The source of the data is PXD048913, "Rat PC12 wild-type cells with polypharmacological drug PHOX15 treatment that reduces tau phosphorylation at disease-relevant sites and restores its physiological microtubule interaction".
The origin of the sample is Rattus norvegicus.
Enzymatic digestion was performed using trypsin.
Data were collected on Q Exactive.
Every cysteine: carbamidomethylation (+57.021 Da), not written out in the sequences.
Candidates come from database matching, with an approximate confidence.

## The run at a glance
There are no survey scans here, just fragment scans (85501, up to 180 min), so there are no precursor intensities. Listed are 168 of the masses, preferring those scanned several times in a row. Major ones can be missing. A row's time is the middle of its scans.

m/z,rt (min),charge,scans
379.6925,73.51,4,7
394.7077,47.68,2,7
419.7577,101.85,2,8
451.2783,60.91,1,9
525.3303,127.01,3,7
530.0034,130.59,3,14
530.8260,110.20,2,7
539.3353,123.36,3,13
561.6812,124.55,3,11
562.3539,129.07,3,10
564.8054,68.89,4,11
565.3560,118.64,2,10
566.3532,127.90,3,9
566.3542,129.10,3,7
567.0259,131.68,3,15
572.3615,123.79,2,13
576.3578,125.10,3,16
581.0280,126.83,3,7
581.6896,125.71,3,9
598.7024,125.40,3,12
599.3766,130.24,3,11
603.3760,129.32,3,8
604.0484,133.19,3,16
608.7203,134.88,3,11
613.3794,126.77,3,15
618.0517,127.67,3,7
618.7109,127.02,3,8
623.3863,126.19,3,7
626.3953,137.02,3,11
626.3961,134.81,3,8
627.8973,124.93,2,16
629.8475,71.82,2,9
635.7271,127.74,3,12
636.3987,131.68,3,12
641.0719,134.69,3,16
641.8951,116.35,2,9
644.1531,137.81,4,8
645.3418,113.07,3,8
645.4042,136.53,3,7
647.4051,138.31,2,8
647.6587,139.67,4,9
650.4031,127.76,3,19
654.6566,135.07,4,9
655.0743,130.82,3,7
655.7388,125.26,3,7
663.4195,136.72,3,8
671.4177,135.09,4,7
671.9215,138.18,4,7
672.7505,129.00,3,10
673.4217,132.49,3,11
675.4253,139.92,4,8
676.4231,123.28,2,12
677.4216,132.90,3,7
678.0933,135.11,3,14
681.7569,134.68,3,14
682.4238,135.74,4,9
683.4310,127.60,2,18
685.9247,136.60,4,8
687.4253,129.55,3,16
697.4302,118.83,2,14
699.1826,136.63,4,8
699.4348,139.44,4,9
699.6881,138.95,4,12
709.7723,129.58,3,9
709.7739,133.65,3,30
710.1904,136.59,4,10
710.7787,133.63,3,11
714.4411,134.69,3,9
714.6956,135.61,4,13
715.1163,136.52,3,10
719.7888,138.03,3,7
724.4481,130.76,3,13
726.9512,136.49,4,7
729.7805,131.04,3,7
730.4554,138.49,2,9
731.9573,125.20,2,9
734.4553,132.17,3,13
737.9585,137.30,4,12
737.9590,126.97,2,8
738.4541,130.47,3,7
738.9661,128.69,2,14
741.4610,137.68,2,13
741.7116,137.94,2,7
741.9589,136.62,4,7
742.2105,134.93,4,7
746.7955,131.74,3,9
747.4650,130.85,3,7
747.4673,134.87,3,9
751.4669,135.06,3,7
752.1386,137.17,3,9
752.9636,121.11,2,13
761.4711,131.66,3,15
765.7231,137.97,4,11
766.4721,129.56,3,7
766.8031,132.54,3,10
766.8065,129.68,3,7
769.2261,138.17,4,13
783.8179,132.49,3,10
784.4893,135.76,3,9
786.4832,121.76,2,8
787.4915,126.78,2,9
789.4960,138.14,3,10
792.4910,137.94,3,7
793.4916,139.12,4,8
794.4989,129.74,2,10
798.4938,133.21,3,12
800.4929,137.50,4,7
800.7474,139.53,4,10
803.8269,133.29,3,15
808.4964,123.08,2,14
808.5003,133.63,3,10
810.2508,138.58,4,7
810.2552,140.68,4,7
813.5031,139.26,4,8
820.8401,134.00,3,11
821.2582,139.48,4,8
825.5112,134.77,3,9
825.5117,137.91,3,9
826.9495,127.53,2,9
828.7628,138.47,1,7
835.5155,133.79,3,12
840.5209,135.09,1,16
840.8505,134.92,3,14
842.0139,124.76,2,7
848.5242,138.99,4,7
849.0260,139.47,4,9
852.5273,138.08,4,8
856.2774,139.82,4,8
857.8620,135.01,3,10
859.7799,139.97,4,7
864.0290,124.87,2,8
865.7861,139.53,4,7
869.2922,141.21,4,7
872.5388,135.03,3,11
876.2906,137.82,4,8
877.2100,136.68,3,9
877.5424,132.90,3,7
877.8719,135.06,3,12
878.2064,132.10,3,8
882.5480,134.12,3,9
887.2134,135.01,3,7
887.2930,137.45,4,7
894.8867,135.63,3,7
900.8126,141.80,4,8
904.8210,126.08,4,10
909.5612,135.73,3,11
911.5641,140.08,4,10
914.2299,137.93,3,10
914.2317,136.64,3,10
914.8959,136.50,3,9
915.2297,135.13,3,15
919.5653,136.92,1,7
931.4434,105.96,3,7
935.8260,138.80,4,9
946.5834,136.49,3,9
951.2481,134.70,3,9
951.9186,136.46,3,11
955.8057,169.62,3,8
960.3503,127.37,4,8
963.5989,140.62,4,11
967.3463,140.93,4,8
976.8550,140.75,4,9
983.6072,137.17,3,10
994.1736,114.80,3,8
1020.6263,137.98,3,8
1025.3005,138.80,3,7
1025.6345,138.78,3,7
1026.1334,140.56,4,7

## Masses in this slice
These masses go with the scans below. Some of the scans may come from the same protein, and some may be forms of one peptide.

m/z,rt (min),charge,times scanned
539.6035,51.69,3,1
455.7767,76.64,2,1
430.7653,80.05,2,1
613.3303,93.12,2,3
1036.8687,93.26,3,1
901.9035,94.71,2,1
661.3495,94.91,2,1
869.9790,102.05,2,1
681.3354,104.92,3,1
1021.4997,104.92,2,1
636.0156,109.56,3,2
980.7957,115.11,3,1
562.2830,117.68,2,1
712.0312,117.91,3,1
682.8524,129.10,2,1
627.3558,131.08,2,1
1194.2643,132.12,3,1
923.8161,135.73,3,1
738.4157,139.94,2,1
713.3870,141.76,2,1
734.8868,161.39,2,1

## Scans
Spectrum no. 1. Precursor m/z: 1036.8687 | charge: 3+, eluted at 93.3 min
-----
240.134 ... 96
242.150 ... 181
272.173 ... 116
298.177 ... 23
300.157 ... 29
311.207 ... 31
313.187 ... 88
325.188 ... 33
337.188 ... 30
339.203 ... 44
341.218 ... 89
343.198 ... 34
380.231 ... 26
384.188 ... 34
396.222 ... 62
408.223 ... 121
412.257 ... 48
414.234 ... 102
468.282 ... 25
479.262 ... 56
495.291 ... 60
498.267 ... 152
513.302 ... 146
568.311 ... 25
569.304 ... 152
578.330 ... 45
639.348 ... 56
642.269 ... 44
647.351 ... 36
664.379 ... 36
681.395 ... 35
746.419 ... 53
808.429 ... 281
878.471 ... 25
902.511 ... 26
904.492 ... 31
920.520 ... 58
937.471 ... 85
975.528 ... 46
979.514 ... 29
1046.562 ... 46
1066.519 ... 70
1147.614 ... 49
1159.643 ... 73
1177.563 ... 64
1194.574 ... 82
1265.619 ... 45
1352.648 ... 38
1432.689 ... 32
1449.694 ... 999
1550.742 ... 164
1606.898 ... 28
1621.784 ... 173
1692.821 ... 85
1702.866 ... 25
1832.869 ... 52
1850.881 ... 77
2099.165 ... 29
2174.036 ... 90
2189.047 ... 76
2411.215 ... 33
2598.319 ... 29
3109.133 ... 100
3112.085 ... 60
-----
Fragment annotation: y(2) at 272.173, y(4) at 498.267, y(5) at 569.304, y(8) at 808.429, y(9) at 937.471, y(10) at 1066.519, y(11) at 1194.574, y(12) at 1265.619, y(13) at 1352.648, y(14) at 1449.694, y(15) at 1550.742, y(16) at 1621.784, y(17) at 1692.821, y(19) at 1850.881, b(3) at 242.150, b(4) at 341.218, b(5) at 412.257, b(6) at 513.302, b(8) at 681.395, b(11) at 920.520, b(14) at 1159.643, y(3)-NH3 at 384.188, y(11)-NH3 at 1177.563, y(14)-NH3 at 1432.689, y(19)-H2O at 1832.869, y(26)-NH3 at 2411.215, b(6)-H2O at 495.291, b(11)-H2O at 902.511, internal-APA at 240.134, internal-PAPA at 337.188, internal-PAAV at 339.203, internal-AVAT at 343.198, internal-PAPAA at 408.223, internal-PAAPAA at 479.262, internal-PSAQEE at 642.269
Top candidate: AVAVATPAPAAPAAVSAAATPSAQEEPAAAPEPR
P(correct): 0.99
Source protein: Serine and arginine repetitive matrix 1 (Srrm1, F7FND9)

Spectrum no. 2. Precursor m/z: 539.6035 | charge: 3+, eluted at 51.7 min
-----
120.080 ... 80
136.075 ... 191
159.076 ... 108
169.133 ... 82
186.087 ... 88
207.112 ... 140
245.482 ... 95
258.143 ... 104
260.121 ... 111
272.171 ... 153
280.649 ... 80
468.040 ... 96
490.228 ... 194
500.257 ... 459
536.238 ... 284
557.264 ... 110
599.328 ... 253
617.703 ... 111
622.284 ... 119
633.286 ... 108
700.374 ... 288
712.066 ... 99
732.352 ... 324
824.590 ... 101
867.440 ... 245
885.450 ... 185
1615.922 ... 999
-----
Fragment annotation: y(2) at 272.171, y(4) at 500.257, y(5) at 599.328, y(6) at 700.374, y(8) at 885.450, b(2) at 258.143, b(4) at 536.238, b(5) at 633.286, b(6) at 732.352, y(8)-H2O at 867.440, internal-GQ at 186.087, immonium Y at 136.075
Top candidate: KEYDPVGQTVNNPR
P(correct): 0.99
Source protein: Exportin-2 (Cse1l, A0ABK0L107)

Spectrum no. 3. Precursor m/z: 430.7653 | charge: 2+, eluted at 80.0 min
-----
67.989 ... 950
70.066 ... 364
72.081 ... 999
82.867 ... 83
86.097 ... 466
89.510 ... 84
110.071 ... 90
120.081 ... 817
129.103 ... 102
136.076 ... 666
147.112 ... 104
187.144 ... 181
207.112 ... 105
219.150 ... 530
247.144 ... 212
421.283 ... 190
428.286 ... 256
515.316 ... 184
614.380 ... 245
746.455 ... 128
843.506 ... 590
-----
Fragment annotation: y(1) at 147.112, y(4) at 428.286, y(5) at 515.316, y(6) at 614.380, b(2) at 247.144, y(1)-H2O at 129.103, a(2) at 219.150, immonium P at 70.066, immonium V at 72.081, immonium L/I at 86.097, immonium F at 120.081
Top candidate: VFVSPLAK
P(correct): 0.85
Source protein: Dihydrolipoyllysine-residue acetyltransferase component of pyruvate dehydrogenase complex, mitochondrial (Dlat, P08461)

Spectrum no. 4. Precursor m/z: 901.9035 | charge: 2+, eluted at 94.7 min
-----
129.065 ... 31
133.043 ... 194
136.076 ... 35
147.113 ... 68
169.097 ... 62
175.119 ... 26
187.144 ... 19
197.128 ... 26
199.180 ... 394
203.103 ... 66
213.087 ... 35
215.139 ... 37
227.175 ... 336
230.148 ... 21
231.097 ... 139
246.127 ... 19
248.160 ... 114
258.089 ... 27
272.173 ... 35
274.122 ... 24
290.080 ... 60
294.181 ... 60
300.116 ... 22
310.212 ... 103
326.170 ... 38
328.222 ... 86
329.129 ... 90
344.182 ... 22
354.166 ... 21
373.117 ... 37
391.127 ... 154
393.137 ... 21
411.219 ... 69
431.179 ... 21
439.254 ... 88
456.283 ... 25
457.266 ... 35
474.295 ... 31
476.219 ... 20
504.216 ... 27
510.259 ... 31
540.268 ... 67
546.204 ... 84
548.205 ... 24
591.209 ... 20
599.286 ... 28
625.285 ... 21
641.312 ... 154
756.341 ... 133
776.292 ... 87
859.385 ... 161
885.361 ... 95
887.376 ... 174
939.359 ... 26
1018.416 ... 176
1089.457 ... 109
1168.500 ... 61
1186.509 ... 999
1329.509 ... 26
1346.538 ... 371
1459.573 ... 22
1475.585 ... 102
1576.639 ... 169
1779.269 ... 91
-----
Fragment annotation: y(1) at 147.113, y(2) at 248.160, y(3) at 411.219, y(4) at 540.268, y(5) at 641.312, y(6) at 756.341, y(7) at 887.376, y(8) at 1018.416, y(9) at 1089.457, y(10) at 1186.509, y(11) at 1346.538, y(12) at 1475.585, y(13) at 1576.639, b(2) at 227.175, b(3) at 328.222, b(4) at 457.266, y(2)-H2O at 230.148, y(10)-H2O at 1168.500, y(11)-NH3 at 1329.509, b(3)-H2O at 310.212, b(4)-H2O at 439.254, b(5)-H2O at 599.286, a(2) at 199.180, internal-PA at 169.097, internal-LT-CO at 187.144, internal-LT-H2O at 197.128, internal-TE-CO at 203.103, internal-TE-H2O at 213.087, internal-LT at 215.139, internal-TE at 231.097, internal-CP at 258.089, internal-EC at 290.080, internal-LTE-H2O at 326.170, internal-CPA at 329.129, internal-LTE at 344.182, internal-TEC-H2O at 373.117, internal-TEC at 391.127, internal-PAMM at 431.179, internal-PAMMD at 546.204, immonium C(cam) at 133.043, immonium Y at 136.076
Top candidate: LLTECPAMMDTEYTK
P(correct): 0.99
Source protein: Exportin-2 (Cse1l, A0ABK0L107)

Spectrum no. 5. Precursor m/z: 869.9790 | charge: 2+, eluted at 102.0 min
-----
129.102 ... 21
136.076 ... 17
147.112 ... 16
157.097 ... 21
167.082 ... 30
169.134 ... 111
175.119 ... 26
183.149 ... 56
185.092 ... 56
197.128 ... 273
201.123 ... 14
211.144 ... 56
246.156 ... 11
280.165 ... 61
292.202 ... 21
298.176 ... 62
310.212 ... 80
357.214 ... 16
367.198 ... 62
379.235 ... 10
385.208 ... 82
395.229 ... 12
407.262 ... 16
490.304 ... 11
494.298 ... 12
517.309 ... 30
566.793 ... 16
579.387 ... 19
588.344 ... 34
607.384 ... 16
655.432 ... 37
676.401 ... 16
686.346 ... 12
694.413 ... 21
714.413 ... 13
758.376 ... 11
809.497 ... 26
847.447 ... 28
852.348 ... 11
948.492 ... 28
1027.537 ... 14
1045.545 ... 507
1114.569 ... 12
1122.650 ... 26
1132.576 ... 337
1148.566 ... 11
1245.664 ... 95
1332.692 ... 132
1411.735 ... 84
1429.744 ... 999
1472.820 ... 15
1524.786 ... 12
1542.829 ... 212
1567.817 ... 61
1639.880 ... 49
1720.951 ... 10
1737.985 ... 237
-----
Fragment annotation: y(1) at 175.119, y(2) at 246.156, y(5) at 517.309, y(6) at 588.344, y(8) at 847.447, y(9) at 948.492, y(10) at 1045.545, y(11) at 1132.576, y(11)^2+ at 566.793, y(12) at 1245.664, y(13) at 1332.692, y(14) at 1429.744, y(15) at 1542.829, y(16) at 1639.880, b(2) at 197.128, b(3) at 310.212, b(4) at 407.262, b(5) at 494.298, b(6) at 607.384, b(7) at 694.413, y(10)-H2O at 1027.537, y(11)-H2O at 1114.569, y(14)-H2O at 1411.735, b(3)-H2O at 292.202, b(7)-H2O at 676.401, a(2) at 169.134, a(6) at 579.387, internal-PS-CO at 157.097, internal-PS-H2O at 167.082, internal-PL-CO at 183.149, internal-PS at 185.092, internal-SL at 201.123, internal-PL at 211.144, internal-LPS-H2O at 280.165, internal-LPS at 298.176, internal-PSLS at 385.208, internal-PLPS at 395.229
Top candidate: VPLPSLSPTMQAGTIAR
P(correct): 0.99
Source protein: Dihydrolipoyllysine-residue acetyltransferase component of pyruvate dehydrogenase complex, mitochondrial (Dlat, P08461)

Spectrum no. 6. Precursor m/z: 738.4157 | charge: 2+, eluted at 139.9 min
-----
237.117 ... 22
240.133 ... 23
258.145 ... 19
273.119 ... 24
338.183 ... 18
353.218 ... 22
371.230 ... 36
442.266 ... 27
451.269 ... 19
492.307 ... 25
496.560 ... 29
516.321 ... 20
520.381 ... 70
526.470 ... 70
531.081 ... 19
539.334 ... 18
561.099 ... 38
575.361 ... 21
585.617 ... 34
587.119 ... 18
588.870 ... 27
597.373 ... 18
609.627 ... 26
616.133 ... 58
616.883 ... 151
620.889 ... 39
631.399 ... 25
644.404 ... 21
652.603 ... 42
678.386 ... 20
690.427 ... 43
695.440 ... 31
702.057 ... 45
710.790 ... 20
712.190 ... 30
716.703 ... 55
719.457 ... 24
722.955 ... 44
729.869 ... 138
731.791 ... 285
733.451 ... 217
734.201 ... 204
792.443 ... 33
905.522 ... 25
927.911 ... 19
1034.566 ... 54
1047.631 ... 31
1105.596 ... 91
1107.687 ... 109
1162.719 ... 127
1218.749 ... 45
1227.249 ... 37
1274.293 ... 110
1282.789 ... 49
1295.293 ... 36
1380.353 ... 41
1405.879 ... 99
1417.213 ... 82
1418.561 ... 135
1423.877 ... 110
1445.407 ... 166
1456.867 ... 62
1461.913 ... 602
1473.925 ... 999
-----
Fragment annotation: y(2) at 338.183, y(3) at 451.269, y(6) at 792.443, y(7) at 905.522, y(8) at 1034.566, y(9) at 1105.596, b(2) at 258.145, b(3) at 371.230, b(4) at 442.266, b(2)-H2O at 240.133, b(3)-H2O at 353.218
Top candidate: (carb)-LTLAELNQVLYR
P(correct): 0.40
Source protein: Glycogen debranching enzyme (Agl, A6HVA9), if the peptide is right

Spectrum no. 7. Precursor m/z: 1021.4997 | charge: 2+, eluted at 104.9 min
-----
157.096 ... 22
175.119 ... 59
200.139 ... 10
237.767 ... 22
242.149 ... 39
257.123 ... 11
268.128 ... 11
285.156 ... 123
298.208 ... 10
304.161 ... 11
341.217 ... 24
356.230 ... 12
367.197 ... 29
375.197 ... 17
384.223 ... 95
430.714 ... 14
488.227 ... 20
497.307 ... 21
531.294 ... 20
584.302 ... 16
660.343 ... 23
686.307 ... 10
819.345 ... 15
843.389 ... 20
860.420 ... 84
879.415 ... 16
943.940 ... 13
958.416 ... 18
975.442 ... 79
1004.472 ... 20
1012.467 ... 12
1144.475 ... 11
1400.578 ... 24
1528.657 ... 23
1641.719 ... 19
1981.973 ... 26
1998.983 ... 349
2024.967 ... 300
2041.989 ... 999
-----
Fragment annotation: y(1) at 175.119, y(2) at 304.161, y(3) at 375.197, y(4) at 531.294, y(5) at 660.343, y(7) at 860.420, y(8) at 975.442, y(8)^2+ at 488.227, y(15)^2+ at 879.415, b(1) at 157.096, b(2) at 285.156, b(3) at 384.223, b(4) at 497.307, y(7)-NH3 at 843.389, y(8)-NH3 at 958.416, y(10)-NH3 at 1144.475, y(12)-NH3 at 1400.578, y(13)-NH3 at 1528.657, y(14)-NH3 at 1641.719, b(2)-NH3 at 268.128, b(3)-NH3 at 367.197, a(3) at 356.230, precursor at 2041.989, internal-QVL at 341.217
Top candidate: (carb)-IQVLQQQADDAEERAER
P(correct): 0.90
Source protein: Tropomyosin alpha-3 chain (Tpm3, Q63610)

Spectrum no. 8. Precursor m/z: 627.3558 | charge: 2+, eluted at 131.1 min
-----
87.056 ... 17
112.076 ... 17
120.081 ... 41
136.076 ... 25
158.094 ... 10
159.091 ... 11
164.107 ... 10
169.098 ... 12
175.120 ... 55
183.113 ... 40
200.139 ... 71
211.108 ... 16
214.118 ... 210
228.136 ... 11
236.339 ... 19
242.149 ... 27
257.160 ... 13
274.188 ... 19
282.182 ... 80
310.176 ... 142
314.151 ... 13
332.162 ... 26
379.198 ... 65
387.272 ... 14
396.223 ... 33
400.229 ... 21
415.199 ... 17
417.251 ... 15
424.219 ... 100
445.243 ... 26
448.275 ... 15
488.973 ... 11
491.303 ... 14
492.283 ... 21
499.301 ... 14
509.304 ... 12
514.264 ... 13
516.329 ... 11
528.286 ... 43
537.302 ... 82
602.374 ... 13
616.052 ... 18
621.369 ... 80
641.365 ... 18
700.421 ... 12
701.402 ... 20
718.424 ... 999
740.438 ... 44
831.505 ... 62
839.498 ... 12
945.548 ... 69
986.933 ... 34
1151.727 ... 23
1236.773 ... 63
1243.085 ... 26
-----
Fragment annotation: y(1) at 175.120, y(3) at 400.229, y(5) at 528.286, y(6) at 641.365, y(7) at 740.438, y(8) at 839.498, b(3) at 415.199, b(4) at 514.264, y(1)-NH3 at 158.094
Top candidate: (ac)-MLQVVLGAPQR
P(correct): 0.90
Source protein: Chromaffin granule amine transporter (Slc18a1, Q01818)

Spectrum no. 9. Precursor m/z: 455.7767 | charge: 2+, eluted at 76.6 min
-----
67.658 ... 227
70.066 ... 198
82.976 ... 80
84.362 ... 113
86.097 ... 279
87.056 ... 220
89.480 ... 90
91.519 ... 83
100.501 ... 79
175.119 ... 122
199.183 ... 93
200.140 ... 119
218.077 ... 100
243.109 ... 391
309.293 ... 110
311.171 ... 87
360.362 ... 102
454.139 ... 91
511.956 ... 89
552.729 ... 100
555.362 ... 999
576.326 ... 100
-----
Fragment annotation: y(1) at 175.119, y(5) at 555.362, b(3) at 243.109, immonium P at 70.066, immonium L/I at 86.097, immonium N at 87.056
Top candidate: AGNIPALVR
P(correct): 0.90
Source protein: Exportin-2 (Cse1l, A0ABK0L107)

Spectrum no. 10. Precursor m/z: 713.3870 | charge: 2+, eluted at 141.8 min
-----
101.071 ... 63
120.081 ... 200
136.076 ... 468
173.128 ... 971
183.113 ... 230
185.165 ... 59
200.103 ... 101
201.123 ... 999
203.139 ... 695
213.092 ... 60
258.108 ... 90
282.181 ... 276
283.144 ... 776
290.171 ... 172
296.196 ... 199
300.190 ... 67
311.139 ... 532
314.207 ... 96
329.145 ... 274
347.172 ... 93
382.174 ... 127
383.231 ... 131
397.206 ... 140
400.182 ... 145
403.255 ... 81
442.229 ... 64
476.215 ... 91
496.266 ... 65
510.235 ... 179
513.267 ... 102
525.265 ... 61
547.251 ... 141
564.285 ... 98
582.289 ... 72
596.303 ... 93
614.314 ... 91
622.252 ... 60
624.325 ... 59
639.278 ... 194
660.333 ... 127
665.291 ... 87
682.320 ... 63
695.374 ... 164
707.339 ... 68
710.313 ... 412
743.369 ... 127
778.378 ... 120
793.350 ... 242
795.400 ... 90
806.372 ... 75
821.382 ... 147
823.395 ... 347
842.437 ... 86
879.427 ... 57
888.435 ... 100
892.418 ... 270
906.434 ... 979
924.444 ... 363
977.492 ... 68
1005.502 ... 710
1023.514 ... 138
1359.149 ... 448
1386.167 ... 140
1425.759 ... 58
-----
Fragment annotation: y(2) at 203.139, y(3) at 290.171, y(4) at 403.255, b(2) at 311.139, b(3) at 382.174, b(4) at 510.235, b(5) at 639.278, b(6) at 710.313, b(7) at 823.395, b(8) at 924.444, b(9) at 1023.514, b(5)-NH3 at 622.252, b(7)-NH3 at 806.372, b(8)-H2O at 906.434, b(9)-H2O at 1005.502, a(2) at 283.144, a(6) at 682.320, a(7) at 795.400, precursor at 1425.759, internal-TV-CO at 173.128, internal-TV-H2O at 183.113, internal-AQ at 200.103, internal-TV at 201.123, internal-QE at 258.108, internal-VLS-H2O at 282.181, internal-LTV-H2O at 296.196, internal-VLS at 300.190, internal-LTV at 314.207, internal-AQE at 329.145, internal-FAQ at 347.172, internal-AQEA at 400.182, internal-QEAL at 442.229, internal-FAQE at 476.215, immonium Q at 101.071, immonium F at 120.081, immonium Y at 136.076
Top candidate: YFAQEALTVLSLA
P(correct): 0.99
Source protein: a variant or close relative of Protein phosphatase 2 scaffold subunit A alpha (Ppp2r1a, A0ABK0M661)

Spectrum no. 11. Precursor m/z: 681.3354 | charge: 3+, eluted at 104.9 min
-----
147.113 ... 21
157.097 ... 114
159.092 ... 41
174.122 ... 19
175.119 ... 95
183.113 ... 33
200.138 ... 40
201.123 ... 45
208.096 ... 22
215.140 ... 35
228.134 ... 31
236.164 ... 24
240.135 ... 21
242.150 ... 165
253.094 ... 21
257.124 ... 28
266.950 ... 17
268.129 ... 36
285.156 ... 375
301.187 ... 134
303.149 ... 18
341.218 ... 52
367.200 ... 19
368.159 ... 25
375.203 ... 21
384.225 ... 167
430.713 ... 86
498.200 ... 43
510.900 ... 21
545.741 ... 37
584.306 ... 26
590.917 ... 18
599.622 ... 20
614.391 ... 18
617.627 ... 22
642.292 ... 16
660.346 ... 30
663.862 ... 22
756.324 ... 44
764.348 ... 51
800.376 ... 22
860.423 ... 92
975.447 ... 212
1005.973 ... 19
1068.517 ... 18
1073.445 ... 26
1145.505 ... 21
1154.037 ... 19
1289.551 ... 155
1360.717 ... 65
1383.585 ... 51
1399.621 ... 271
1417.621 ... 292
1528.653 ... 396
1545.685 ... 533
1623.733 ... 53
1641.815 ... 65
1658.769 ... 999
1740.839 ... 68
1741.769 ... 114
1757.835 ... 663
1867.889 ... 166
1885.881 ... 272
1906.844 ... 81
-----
The same neutral mass as scan 7, in a different charge state and at about the same time. Shared peaks include that scan's b(1), b(2), b(3), y(1), y(3), y(5), y(7) and y(8).
Fragment annotation: y(1) at 175.119, y(3) at 375.203, y(5) at 660.346, y(7) at 860.423, y(7)^2+ at 430.713, y(8) at 975.447, y(9)^2+ at 545.741, y(11) at 1289.551, y(12) at 1417.621, y(13) at 1545.685, y(14) at 1658.769, y(15) at 1757.835, y(16) at 1885.881, b(1) at 157.097, b(2) at 285.156, b(3) at 384.225, b(16) at 1867.889, y(9)-NH3 at 1073.445, y(12)-H2O at 1399.621, y(13)-NH3 at 1528.653, y(13)-H2O^2+ at 764.348, y(15)-NH3 at 1740.839, b(2)-NH3 at 268.129, b(3)-NH3 at 367.200, internal-QV-CO at 200.138, internal-QV at 228.134, internal-LQ at 242.150, internal-QQ at 257.124, internal-QVL at 341.218
Top candidate: (carb)-IQVLQQQADDAEERAER
P(correct): 0.85
Source protein: Tropomyosin alpha-3 chain (Tpm3, Q63610)

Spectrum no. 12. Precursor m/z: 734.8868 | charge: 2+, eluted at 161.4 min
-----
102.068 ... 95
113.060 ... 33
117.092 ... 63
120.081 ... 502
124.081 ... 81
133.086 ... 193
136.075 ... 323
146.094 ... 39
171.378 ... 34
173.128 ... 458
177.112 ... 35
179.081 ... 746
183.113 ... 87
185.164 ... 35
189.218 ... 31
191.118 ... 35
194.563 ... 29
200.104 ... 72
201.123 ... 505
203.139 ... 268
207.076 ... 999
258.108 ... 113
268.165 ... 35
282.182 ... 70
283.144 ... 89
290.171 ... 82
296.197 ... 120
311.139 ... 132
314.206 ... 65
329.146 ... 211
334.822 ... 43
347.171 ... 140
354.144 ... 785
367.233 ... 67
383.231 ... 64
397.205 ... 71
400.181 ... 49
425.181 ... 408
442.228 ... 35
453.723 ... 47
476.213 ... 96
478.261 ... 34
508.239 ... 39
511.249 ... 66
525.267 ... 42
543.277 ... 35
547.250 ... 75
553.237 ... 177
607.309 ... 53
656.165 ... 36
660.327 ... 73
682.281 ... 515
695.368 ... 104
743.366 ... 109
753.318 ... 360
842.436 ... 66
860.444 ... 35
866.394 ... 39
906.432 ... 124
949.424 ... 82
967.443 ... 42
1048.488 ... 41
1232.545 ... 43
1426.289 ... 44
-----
Relative to scan 10, this peptide measures about 43.00 Da heavier. The peaks in common include that scan's y(2) and y(3). Shifted by that mass: scan 10's b(2) to 354.144, b(3) to 425.181, b(4) to 553.237, b(5) to 682.281, b(6) to 753.318.
Fragment annotation: y(2) at 203.139, y(3) at 290.171, b(1) at 207.076, b(2) at 354.144, b(3) at 425.181, b(4) at 553.237, b(5) at 682.281, b(6) at 753.318, b(7) at 866.394, b(8) at 967.443, a(1) at 179.081, internal-TV-CO at 173.128, internal-TV-H2O at 183.113, internal-AQ at 200.104, internal-TV at 201.123, internal-QE at 258.108, internal-LTV-H2O at 296.197, internal-LTV at 314.206, internal-AQE at 329.146, internal-FAQ at 347.171, internal-AQEA at 400.181, internal-QEAL at 442.228, internal-FAQE at 476.213, immonium F at 120.081, immonium Y at 136.075
Top candidate: (carb)-YFAQEALTVLSLA
P(correct): 0.90
Source protein: a variant or close relative of Protein phosphatase 2 scaffold subunit A alpha (Ppp2r1a, A0ABK0M661)

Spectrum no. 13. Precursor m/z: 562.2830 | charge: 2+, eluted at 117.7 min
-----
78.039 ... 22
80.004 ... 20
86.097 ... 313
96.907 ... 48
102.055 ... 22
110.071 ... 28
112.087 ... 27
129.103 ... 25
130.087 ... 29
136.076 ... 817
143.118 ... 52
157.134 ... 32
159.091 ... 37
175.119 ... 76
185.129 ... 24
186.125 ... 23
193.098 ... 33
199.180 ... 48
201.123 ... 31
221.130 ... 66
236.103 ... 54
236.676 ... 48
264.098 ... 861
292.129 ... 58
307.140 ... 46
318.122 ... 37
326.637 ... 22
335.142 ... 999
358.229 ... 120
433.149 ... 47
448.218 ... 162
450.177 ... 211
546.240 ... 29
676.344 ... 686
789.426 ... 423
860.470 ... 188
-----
Fragment annotation: y(1) at 175.119, y(3) at 450.177, y(5) at 676.344, y(7) at 860.470, b(2) at 264.098, b(4) at 448.218, y(2)-NH3 at 318.122, y(3)-NH3 at 433.149, y(4)-NH3 at 546.240, a(2) at 236.103, a(3) at 307.140, internal-AL-CO at 157.134, internal-AL at 185.129, immonium L/I at 86.097, immonium R-NH3 at 112.087, immonium Y at 136.076
Top candidate: (carb)-GYALLIDCR
P(correct): 0.90
Source protein: Galactokinase (Galk1, A0A8I6ARU6)

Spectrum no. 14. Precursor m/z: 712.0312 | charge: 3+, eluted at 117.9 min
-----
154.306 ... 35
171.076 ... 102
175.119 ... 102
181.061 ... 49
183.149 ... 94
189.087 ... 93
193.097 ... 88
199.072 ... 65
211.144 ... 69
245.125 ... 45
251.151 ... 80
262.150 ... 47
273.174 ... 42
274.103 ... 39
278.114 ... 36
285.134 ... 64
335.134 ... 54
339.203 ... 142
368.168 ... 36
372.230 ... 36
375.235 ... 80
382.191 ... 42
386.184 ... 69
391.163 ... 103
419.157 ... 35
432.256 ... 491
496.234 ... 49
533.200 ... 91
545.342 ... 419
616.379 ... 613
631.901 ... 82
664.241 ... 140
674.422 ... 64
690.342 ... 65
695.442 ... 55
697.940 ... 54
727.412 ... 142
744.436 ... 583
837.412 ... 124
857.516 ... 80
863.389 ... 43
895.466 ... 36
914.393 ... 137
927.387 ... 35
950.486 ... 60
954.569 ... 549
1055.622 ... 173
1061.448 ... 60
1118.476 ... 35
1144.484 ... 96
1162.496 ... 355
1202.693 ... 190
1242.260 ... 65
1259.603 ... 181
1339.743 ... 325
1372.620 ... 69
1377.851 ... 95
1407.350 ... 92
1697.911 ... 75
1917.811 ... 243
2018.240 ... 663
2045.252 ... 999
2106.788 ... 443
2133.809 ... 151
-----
Fragment annotation: y(1) at 175.119, y(2) at 262.150, y(3) at 375.235, y(4) at 432.256, y(5) at 545.342, y(5)^2+ at 273.174, y(6) at 616.379, y(7) at 744.436, y(8) at 857.516, y(9) at 954.569, y(10) at 1055.622, y(11) at 1202.693, y(12) at 1339.743, y(15) at 1697.911, b(3) at 274.103, y(2)-NH3 at 245.125, y(7)-NH3 at 727.412, y(17)-H2O^2+ at 950.486, b(2)-H2O at 199.072, b(4)-H2O at 419.157, b(5)-H2O at 533.200, b(6)-H2O at 664.241, b(8)-H2O at 914.393, b(9)-H2O at 1061.448, b(10)-H2O at 1162.496, b(12)-H2O at 1372.620, a(2) at 189.087, internal-PL-CO at 183.149, internal-PL at 211.144, internal-IH at 251.151, internal-YN at 278.114, internal-HF at 285.134, internal-GYN at 335.134, internal-PLQ at 339.203, internal-MIH at 382.191, internal-HFT at 386.184, internal-NMIH at 496.234
Top candidate: ESGYNMIHFTPLQALGLSR
P(correct): 0.99
Source protein: Glycogen debranching enzyme (Agl, A6HVA9)

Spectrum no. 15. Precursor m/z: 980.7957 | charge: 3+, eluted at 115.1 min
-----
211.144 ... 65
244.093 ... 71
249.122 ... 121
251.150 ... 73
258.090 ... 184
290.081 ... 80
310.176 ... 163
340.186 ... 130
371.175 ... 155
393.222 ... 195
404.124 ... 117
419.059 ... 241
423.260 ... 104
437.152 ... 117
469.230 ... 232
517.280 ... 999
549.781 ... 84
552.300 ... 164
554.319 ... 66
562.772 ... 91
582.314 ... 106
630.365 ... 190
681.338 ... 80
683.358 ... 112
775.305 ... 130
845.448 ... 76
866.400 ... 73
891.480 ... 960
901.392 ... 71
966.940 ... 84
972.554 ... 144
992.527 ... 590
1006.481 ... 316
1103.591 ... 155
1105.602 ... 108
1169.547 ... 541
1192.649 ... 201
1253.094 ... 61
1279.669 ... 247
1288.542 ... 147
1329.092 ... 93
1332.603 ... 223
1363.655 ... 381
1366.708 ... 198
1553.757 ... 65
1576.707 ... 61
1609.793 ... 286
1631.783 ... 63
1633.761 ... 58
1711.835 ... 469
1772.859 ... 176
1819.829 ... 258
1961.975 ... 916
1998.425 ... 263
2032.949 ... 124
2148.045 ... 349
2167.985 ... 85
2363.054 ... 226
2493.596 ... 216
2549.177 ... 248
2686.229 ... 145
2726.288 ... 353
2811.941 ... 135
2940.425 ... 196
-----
Fragment annotation: y(4) at 517.280, y(5) at 630.365, y(8) at 972.554, y(9) at 1103.591, y(9)^2+ at 552.300, y(18) at 2148.045, b(3) at 437.152, b(6)-H2O at 775.305, a(2) at 249.122
Top candidate: EFCENLSADCRENVIMTQILPCIK
P(correct): 0.90
Source protein: Protein phosphatase 2 scaffold subunit A alpha (Ppp2r1a, A0ABK0M661)

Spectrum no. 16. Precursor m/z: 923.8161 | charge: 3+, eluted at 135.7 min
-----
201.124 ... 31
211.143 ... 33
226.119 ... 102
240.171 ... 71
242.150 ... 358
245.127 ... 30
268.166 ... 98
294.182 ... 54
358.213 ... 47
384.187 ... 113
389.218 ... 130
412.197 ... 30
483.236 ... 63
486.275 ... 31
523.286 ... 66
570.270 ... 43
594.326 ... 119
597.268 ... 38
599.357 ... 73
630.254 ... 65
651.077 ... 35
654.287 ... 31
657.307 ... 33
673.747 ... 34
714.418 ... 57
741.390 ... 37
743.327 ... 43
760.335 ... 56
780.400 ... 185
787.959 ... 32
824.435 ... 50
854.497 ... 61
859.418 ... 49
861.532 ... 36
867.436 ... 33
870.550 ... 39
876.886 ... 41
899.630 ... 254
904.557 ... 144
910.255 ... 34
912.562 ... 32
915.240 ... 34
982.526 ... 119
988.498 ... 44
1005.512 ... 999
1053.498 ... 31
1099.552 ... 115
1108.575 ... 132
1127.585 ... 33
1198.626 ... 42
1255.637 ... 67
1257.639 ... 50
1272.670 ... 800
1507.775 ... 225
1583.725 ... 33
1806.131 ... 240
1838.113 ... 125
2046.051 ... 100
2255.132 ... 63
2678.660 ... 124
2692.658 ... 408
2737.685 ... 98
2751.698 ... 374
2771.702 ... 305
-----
Fragment annotation: y(4) at 523.286, y(5) at 594.326, y(6) at 780.400, y(8) at 1005.512, y(11) at 1272.670, b(2) at 242.150, b(3) at 389.218, b(4) at 486.275, b(5) at 599.357, b(9) at 982.526, b(11) at 1255.637, y(8)-NH3 at 988.498, internal-SL at 201.124, internal-PL at 211.143, internal-PQ at 226.119, internal-FP at 245.127, internal-PGI at 268.166, internal-FPL at 358.213, internal-PSAQ at 384.187, internal-PQW at 412.197, internal-PQWA at 483.236, internal-PQWANY at 760.335
Top candidate: LQFPLPSAQWSLEPGIPQWANYVK
P(correct): 0.90
Source protein: Galactokinase (Galk1, A0A8I6ARU6)

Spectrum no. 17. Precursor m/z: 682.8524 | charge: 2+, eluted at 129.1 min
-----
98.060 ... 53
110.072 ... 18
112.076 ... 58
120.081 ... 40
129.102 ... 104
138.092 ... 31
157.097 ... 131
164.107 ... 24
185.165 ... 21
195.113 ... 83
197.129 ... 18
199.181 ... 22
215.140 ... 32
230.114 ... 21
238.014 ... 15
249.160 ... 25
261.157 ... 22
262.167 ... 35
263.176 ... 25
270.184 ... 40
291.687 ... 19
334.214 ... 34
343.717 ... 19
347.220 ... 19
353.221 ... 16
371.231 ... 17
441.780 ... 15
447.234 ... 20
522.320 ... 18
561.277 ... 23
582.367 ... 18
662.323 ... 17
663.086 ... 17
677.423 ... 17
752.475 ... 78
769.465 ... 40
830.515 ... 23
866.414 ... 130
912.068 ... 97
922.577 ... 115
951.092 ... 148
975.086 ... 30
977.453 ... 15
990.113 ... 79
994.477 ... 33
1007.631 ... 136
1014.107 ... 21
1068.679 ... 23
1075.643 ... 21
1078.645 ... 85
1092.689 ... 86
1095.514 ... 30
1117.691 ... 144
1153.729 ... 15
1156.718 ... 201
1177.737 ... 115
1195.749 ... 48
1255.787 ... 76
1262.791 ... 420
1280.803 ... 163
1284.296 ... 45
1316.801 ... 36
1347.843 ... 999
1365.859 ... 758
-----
Fragment annotation: y(2) at 261.157, y(3) at 447.234, y(4) at 561.277, y(5) at 662.323, y(7) at 866.414, y(8) at 994.477, y(9) at 1095.514, b(1) at 157.097, b(2) at 270.184, b(3) at 371.231, y(8)-NH3 at 977.453, b(3)-H2O at 353.221, a(1) at 129.102, immonium F at 120.081
Top candidate: (carb)-LLTQGFTNWNK
P(correct): 0.40
Source protein: SWI/SNF related, matrix associated, actin dependent regulator of chromatin, subfamily a, member 5 (Smarca5, A0A8I5ZQQ5), if the peptide is right

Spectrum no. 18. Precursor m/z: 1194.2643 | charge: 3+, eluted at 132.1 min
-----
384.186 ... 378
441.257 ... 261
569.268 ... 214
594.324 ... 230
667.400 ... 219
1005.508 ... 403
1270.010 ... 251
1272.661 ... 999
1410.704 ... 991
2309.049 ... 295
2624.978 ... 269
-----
Compared with scan 16, the neutral mass is about 811.34 Da heavier. Shared peaks include that scan's y(5), y(8) and y(11). Shifted by that mass: scan 16's b(5) to 1410.704 (b(12) here).
Fragment annotation: y(5) at 594.324, y(8) at 1005.508, y(11) at 1272.661, b(12) at 1410.704, internal-PSAQ at 384.186
Top candidate: DADEPQRLQFPLPSAQWSLEPGIPQWANYVK
P(correct): 0.60
Source protein: Galactokinase (Galk1, A0A8I6ARU6), if the peptide is right

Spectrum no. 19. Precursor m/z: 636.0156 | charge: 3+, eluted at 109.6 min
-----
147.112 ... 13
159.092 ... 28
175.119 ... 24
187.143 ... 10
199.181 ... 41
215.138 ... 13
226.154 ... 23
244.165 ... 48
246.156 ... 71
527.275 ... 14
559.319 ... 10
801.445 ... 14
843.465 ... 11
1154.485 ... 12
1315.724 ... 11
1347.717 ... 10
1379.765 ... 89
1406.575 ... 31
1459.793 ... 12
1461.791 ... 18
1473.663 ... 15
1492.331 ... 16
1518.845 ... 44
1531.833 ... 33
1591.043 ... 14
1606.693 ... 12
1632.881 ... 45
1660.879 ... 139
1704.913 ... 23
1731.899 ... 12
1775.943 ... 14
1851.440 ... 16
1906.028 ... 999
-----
Fragment annotation: y(1) at 175.119, y(2) at 246.156, y(5) at 559.319, y(7) at 801.445, y(12) at 1379.765, b(4) at 527.275, b(11) at 1347.717, b(13) at 1531.833, b(14) at 1660.879, y(13)-NH3 at 1518.845, y(14)-NH3 at 1704.913, y(15)-NH3 at 1775.943, a(14) at 1632.881, precursor at 1906.028, immonium W at 159.092
Top candidate: (ac)-AAWRPPRVEELLAEAR
P(correct): 0.90
Source protein: Galactokinase (Galk1, A0A8I6ARU6)

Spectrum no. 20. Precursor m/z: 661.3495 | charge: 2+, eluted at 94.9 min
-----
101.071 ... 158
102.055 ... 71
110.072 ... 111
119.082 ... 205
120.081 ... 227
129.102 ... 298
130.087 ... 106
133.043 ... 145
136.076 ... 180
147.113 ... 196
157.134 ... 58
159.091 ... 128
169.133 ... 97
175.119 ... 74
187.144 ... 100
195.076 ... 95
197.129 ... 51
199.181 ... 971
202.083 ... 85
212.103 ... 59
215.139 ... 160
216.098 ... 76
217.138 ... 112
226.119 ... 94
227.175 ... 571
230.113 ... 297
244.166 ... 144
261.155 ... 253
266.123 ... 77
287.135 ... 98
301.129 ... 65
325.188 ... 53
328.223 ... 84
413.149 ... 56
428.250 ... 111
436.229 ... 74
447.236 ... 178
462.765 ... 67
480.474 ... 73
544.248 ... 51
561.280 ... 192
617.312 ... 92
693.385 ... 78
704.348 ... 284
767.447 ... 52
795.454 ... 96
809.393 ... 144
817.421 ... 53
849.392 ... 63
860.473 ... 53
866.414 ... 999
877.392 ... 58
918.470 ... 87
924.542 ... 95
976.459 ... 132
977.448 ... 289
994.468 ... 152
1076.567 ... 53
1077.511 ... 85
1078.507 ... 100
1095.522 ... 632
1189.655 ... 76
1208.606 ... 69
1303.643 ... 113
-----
Fragment annotation: y(1) at 147.113, y(2) at 261.155, y(3) at 447.236, y(4) at 561.280, y(6) at 809.393, y(7) at 866.414, y(8) at 994.468, y(9) at 1095.522, y(10) at 1208.606, b(2) at 227.175, b(3) at 328.223, y(1)-H2O at 129.102, y(1)-NH3 at 130.087, y(4)-NH3 at 544.248, y(7)-NH3 at 849.392, y(8)-H2O at 976.459, y(8)-NH3 at 977.448, y(9)-H2O at 1077.511, a(2) at 199.181, internal-LT-CO at 187.144, internal-LT-H2O at 197.129, internal-TQ-H2O at 212.103, internal-LT at 215.139, internal-TN at 216.098, internal-TQ at 230.113, internal-TQG at 287.135, internal-NW at 301.129, immonium Q at 101.071, immonium F at 120.081, immonium W at 159.091, y(9)-H2O M+1 at 1078.507
Top candidate: LLTQGFTNWNK
P(correct): 0.99
Source protein: SWI/SNF related, matrix associated, actin dependent regulator of chromatin, subfamily a, member 5 (Smarca5, A0A8I5ZQQ5)

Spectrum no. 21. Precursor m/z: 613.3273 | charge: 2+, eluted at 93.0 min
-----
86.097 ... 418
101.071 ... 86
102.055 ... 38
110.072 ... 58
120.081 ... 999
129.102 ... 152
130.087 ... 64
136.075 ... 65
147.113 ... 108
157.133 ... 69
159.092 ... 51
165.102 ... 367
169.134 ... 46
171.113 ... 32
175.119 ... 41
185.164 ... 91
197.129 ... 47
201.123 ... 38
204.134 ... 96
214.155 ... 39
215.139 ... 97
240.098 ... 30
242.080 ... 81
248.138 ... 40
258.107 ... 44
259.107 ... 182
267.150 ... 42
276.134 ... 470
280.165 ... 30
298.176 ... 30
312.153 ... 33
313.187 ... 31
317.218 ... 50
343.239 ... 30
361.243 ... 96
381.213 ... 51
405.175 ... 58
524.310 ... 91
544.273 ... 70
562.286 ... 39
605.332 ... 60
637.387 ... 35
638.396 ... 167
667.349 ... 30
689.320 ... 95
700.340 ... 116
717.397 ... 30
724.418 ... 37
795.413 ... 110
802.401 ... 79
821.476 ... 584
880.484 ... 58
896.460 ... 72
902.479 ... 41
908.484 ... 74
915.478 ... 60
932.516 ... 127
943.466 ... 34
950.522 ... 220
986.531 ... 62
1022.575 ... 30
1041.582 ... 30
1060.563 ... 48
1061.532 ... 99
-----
Fragment annotation: y(1) at 147.113, y(3) at 361.243, y(4) at 524.310, y(5) at 637.387, y(6) at 724.418, y(7) at 821.476, y(8) at 950.522, b(2) at 276.134, b(3) at 405.175, y(1)-H2O at 129.102, y(1)-NH3 at 130.087, y(3)-H2O at 343.239, y(8)-H2O at 932.516, y(9)-H2O at 1060.563, b(2)-NH3 at 259.107, b(9)-H2O at 1061.532, a(2) at 248.138, internal-TI-H2O at 197.129, internal-SL at 201.123, internal-TI at 215.139, internal-QE-H2O at 240.098, internal-QE at 258.107, internal-PSL-H2O at 280.165, internal-PSL at 298.176, internal-PSLYT at 562.286, immonium L/I at 86.097, immonium Q at 101.071, immonium E at 102.055, immonium F at 120.081, immonium Y at 136.075
Top candidate: FQEPSLYTIK
P(correct): 0.99
Source protein: Coatomer subunit zeta (Copz2, A0ABK0LAY8)

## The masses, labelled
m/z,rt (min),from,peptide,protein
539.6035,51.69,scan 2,KEYDPVGQTVNNPR,Cse1l
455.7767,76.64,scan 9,AGNIPALVR,Cse1l
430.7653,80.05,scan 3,VFVSPLAK,Dlat
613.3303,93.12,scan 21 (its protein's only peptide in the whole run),FQEPSLYTIK,Copz2 (rests on one peptide)
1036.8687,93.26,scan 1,AVAVATPAPAAPAAVSAAATPSAQEEPAAAPEPR,Srrm1
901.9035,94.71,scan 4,LLTECPAMMDTEYTK,Cse1l
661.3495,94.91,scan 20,LLTQGFTNWNK,Smarca5
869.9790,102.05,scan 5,VPLPSLSPTMQAGTIAR,Dlat
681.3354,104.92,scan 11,(carb)-IQVLQQQADDAEERAER,Tpm3
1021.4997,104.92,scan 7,(carb)-IQVLQQQADDAEERAER,Tpm3
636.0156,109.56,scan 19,(ac)-AAWRPPRVEELLAEAR,Galk1
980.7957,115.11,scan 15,EFCENLSADCRENVIMTQILPCIK,Ppp2r1a
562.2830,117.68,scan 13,(carb)-GYALLIDCR,Galk1
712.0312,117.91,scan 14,ESGYNMIHFTPLQALGLSR,Agl
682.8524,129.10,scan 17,(carb)-LLTQGFTNWNK (only a guess),"Smarca5, if the peptide is right"
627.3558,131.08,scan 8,(ac)-MLQVVLGAPQR,Slc18a1
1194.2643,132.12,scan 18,DADEPQRLQFPLPSAQWSLEPGIPQWANYVK (uncertain),"Galk1, if the peptide is right"
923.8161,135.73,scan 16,LQFPLPSAQWSLEPGIPQWANYVK,Galk1
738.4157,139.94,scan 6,(carb)-LTLAELNQVLYR (only a guess),"Agl, if the peptide is right"
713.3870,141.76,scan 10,YFAQEALTVLSLA,a variant or close relative of Ppp2r1a
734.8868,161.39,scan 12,(carb)-YFAQEALTVLSLA,a variant or close relative of Ppp2r1a

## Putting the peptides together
- Scans 2, 4 and 9: 3 peptides of Exportin-2 (Cse1l, A0ABK0L107). These scans cover residues 698-706, 849-863 and 912-925 of its 978 residues.
- Scans 3 and 5: 2 peptides of Dihydrolipoyllysine-residue acetyltransferase component of pyruvate dehydrogenase complex, mitochondrial (Dlat, P08461). These scans cover residues 85-101 and 341-348 of its 632 residues.
- Scans 10, 12 and 15: 2 peptides of Protein phosphatase 2 scaffold subunit A alpha (Ppp2r1a, A0ABK0M661) or of its close relatives.
- Scans 13, 16 and 19: 3 peptides of Galactokinase (Galk1, A0A8I6ARU6). These scans cover residues 2-17, 88-111 and 196-204 of its 441 residues. Scan 18 may belong here too.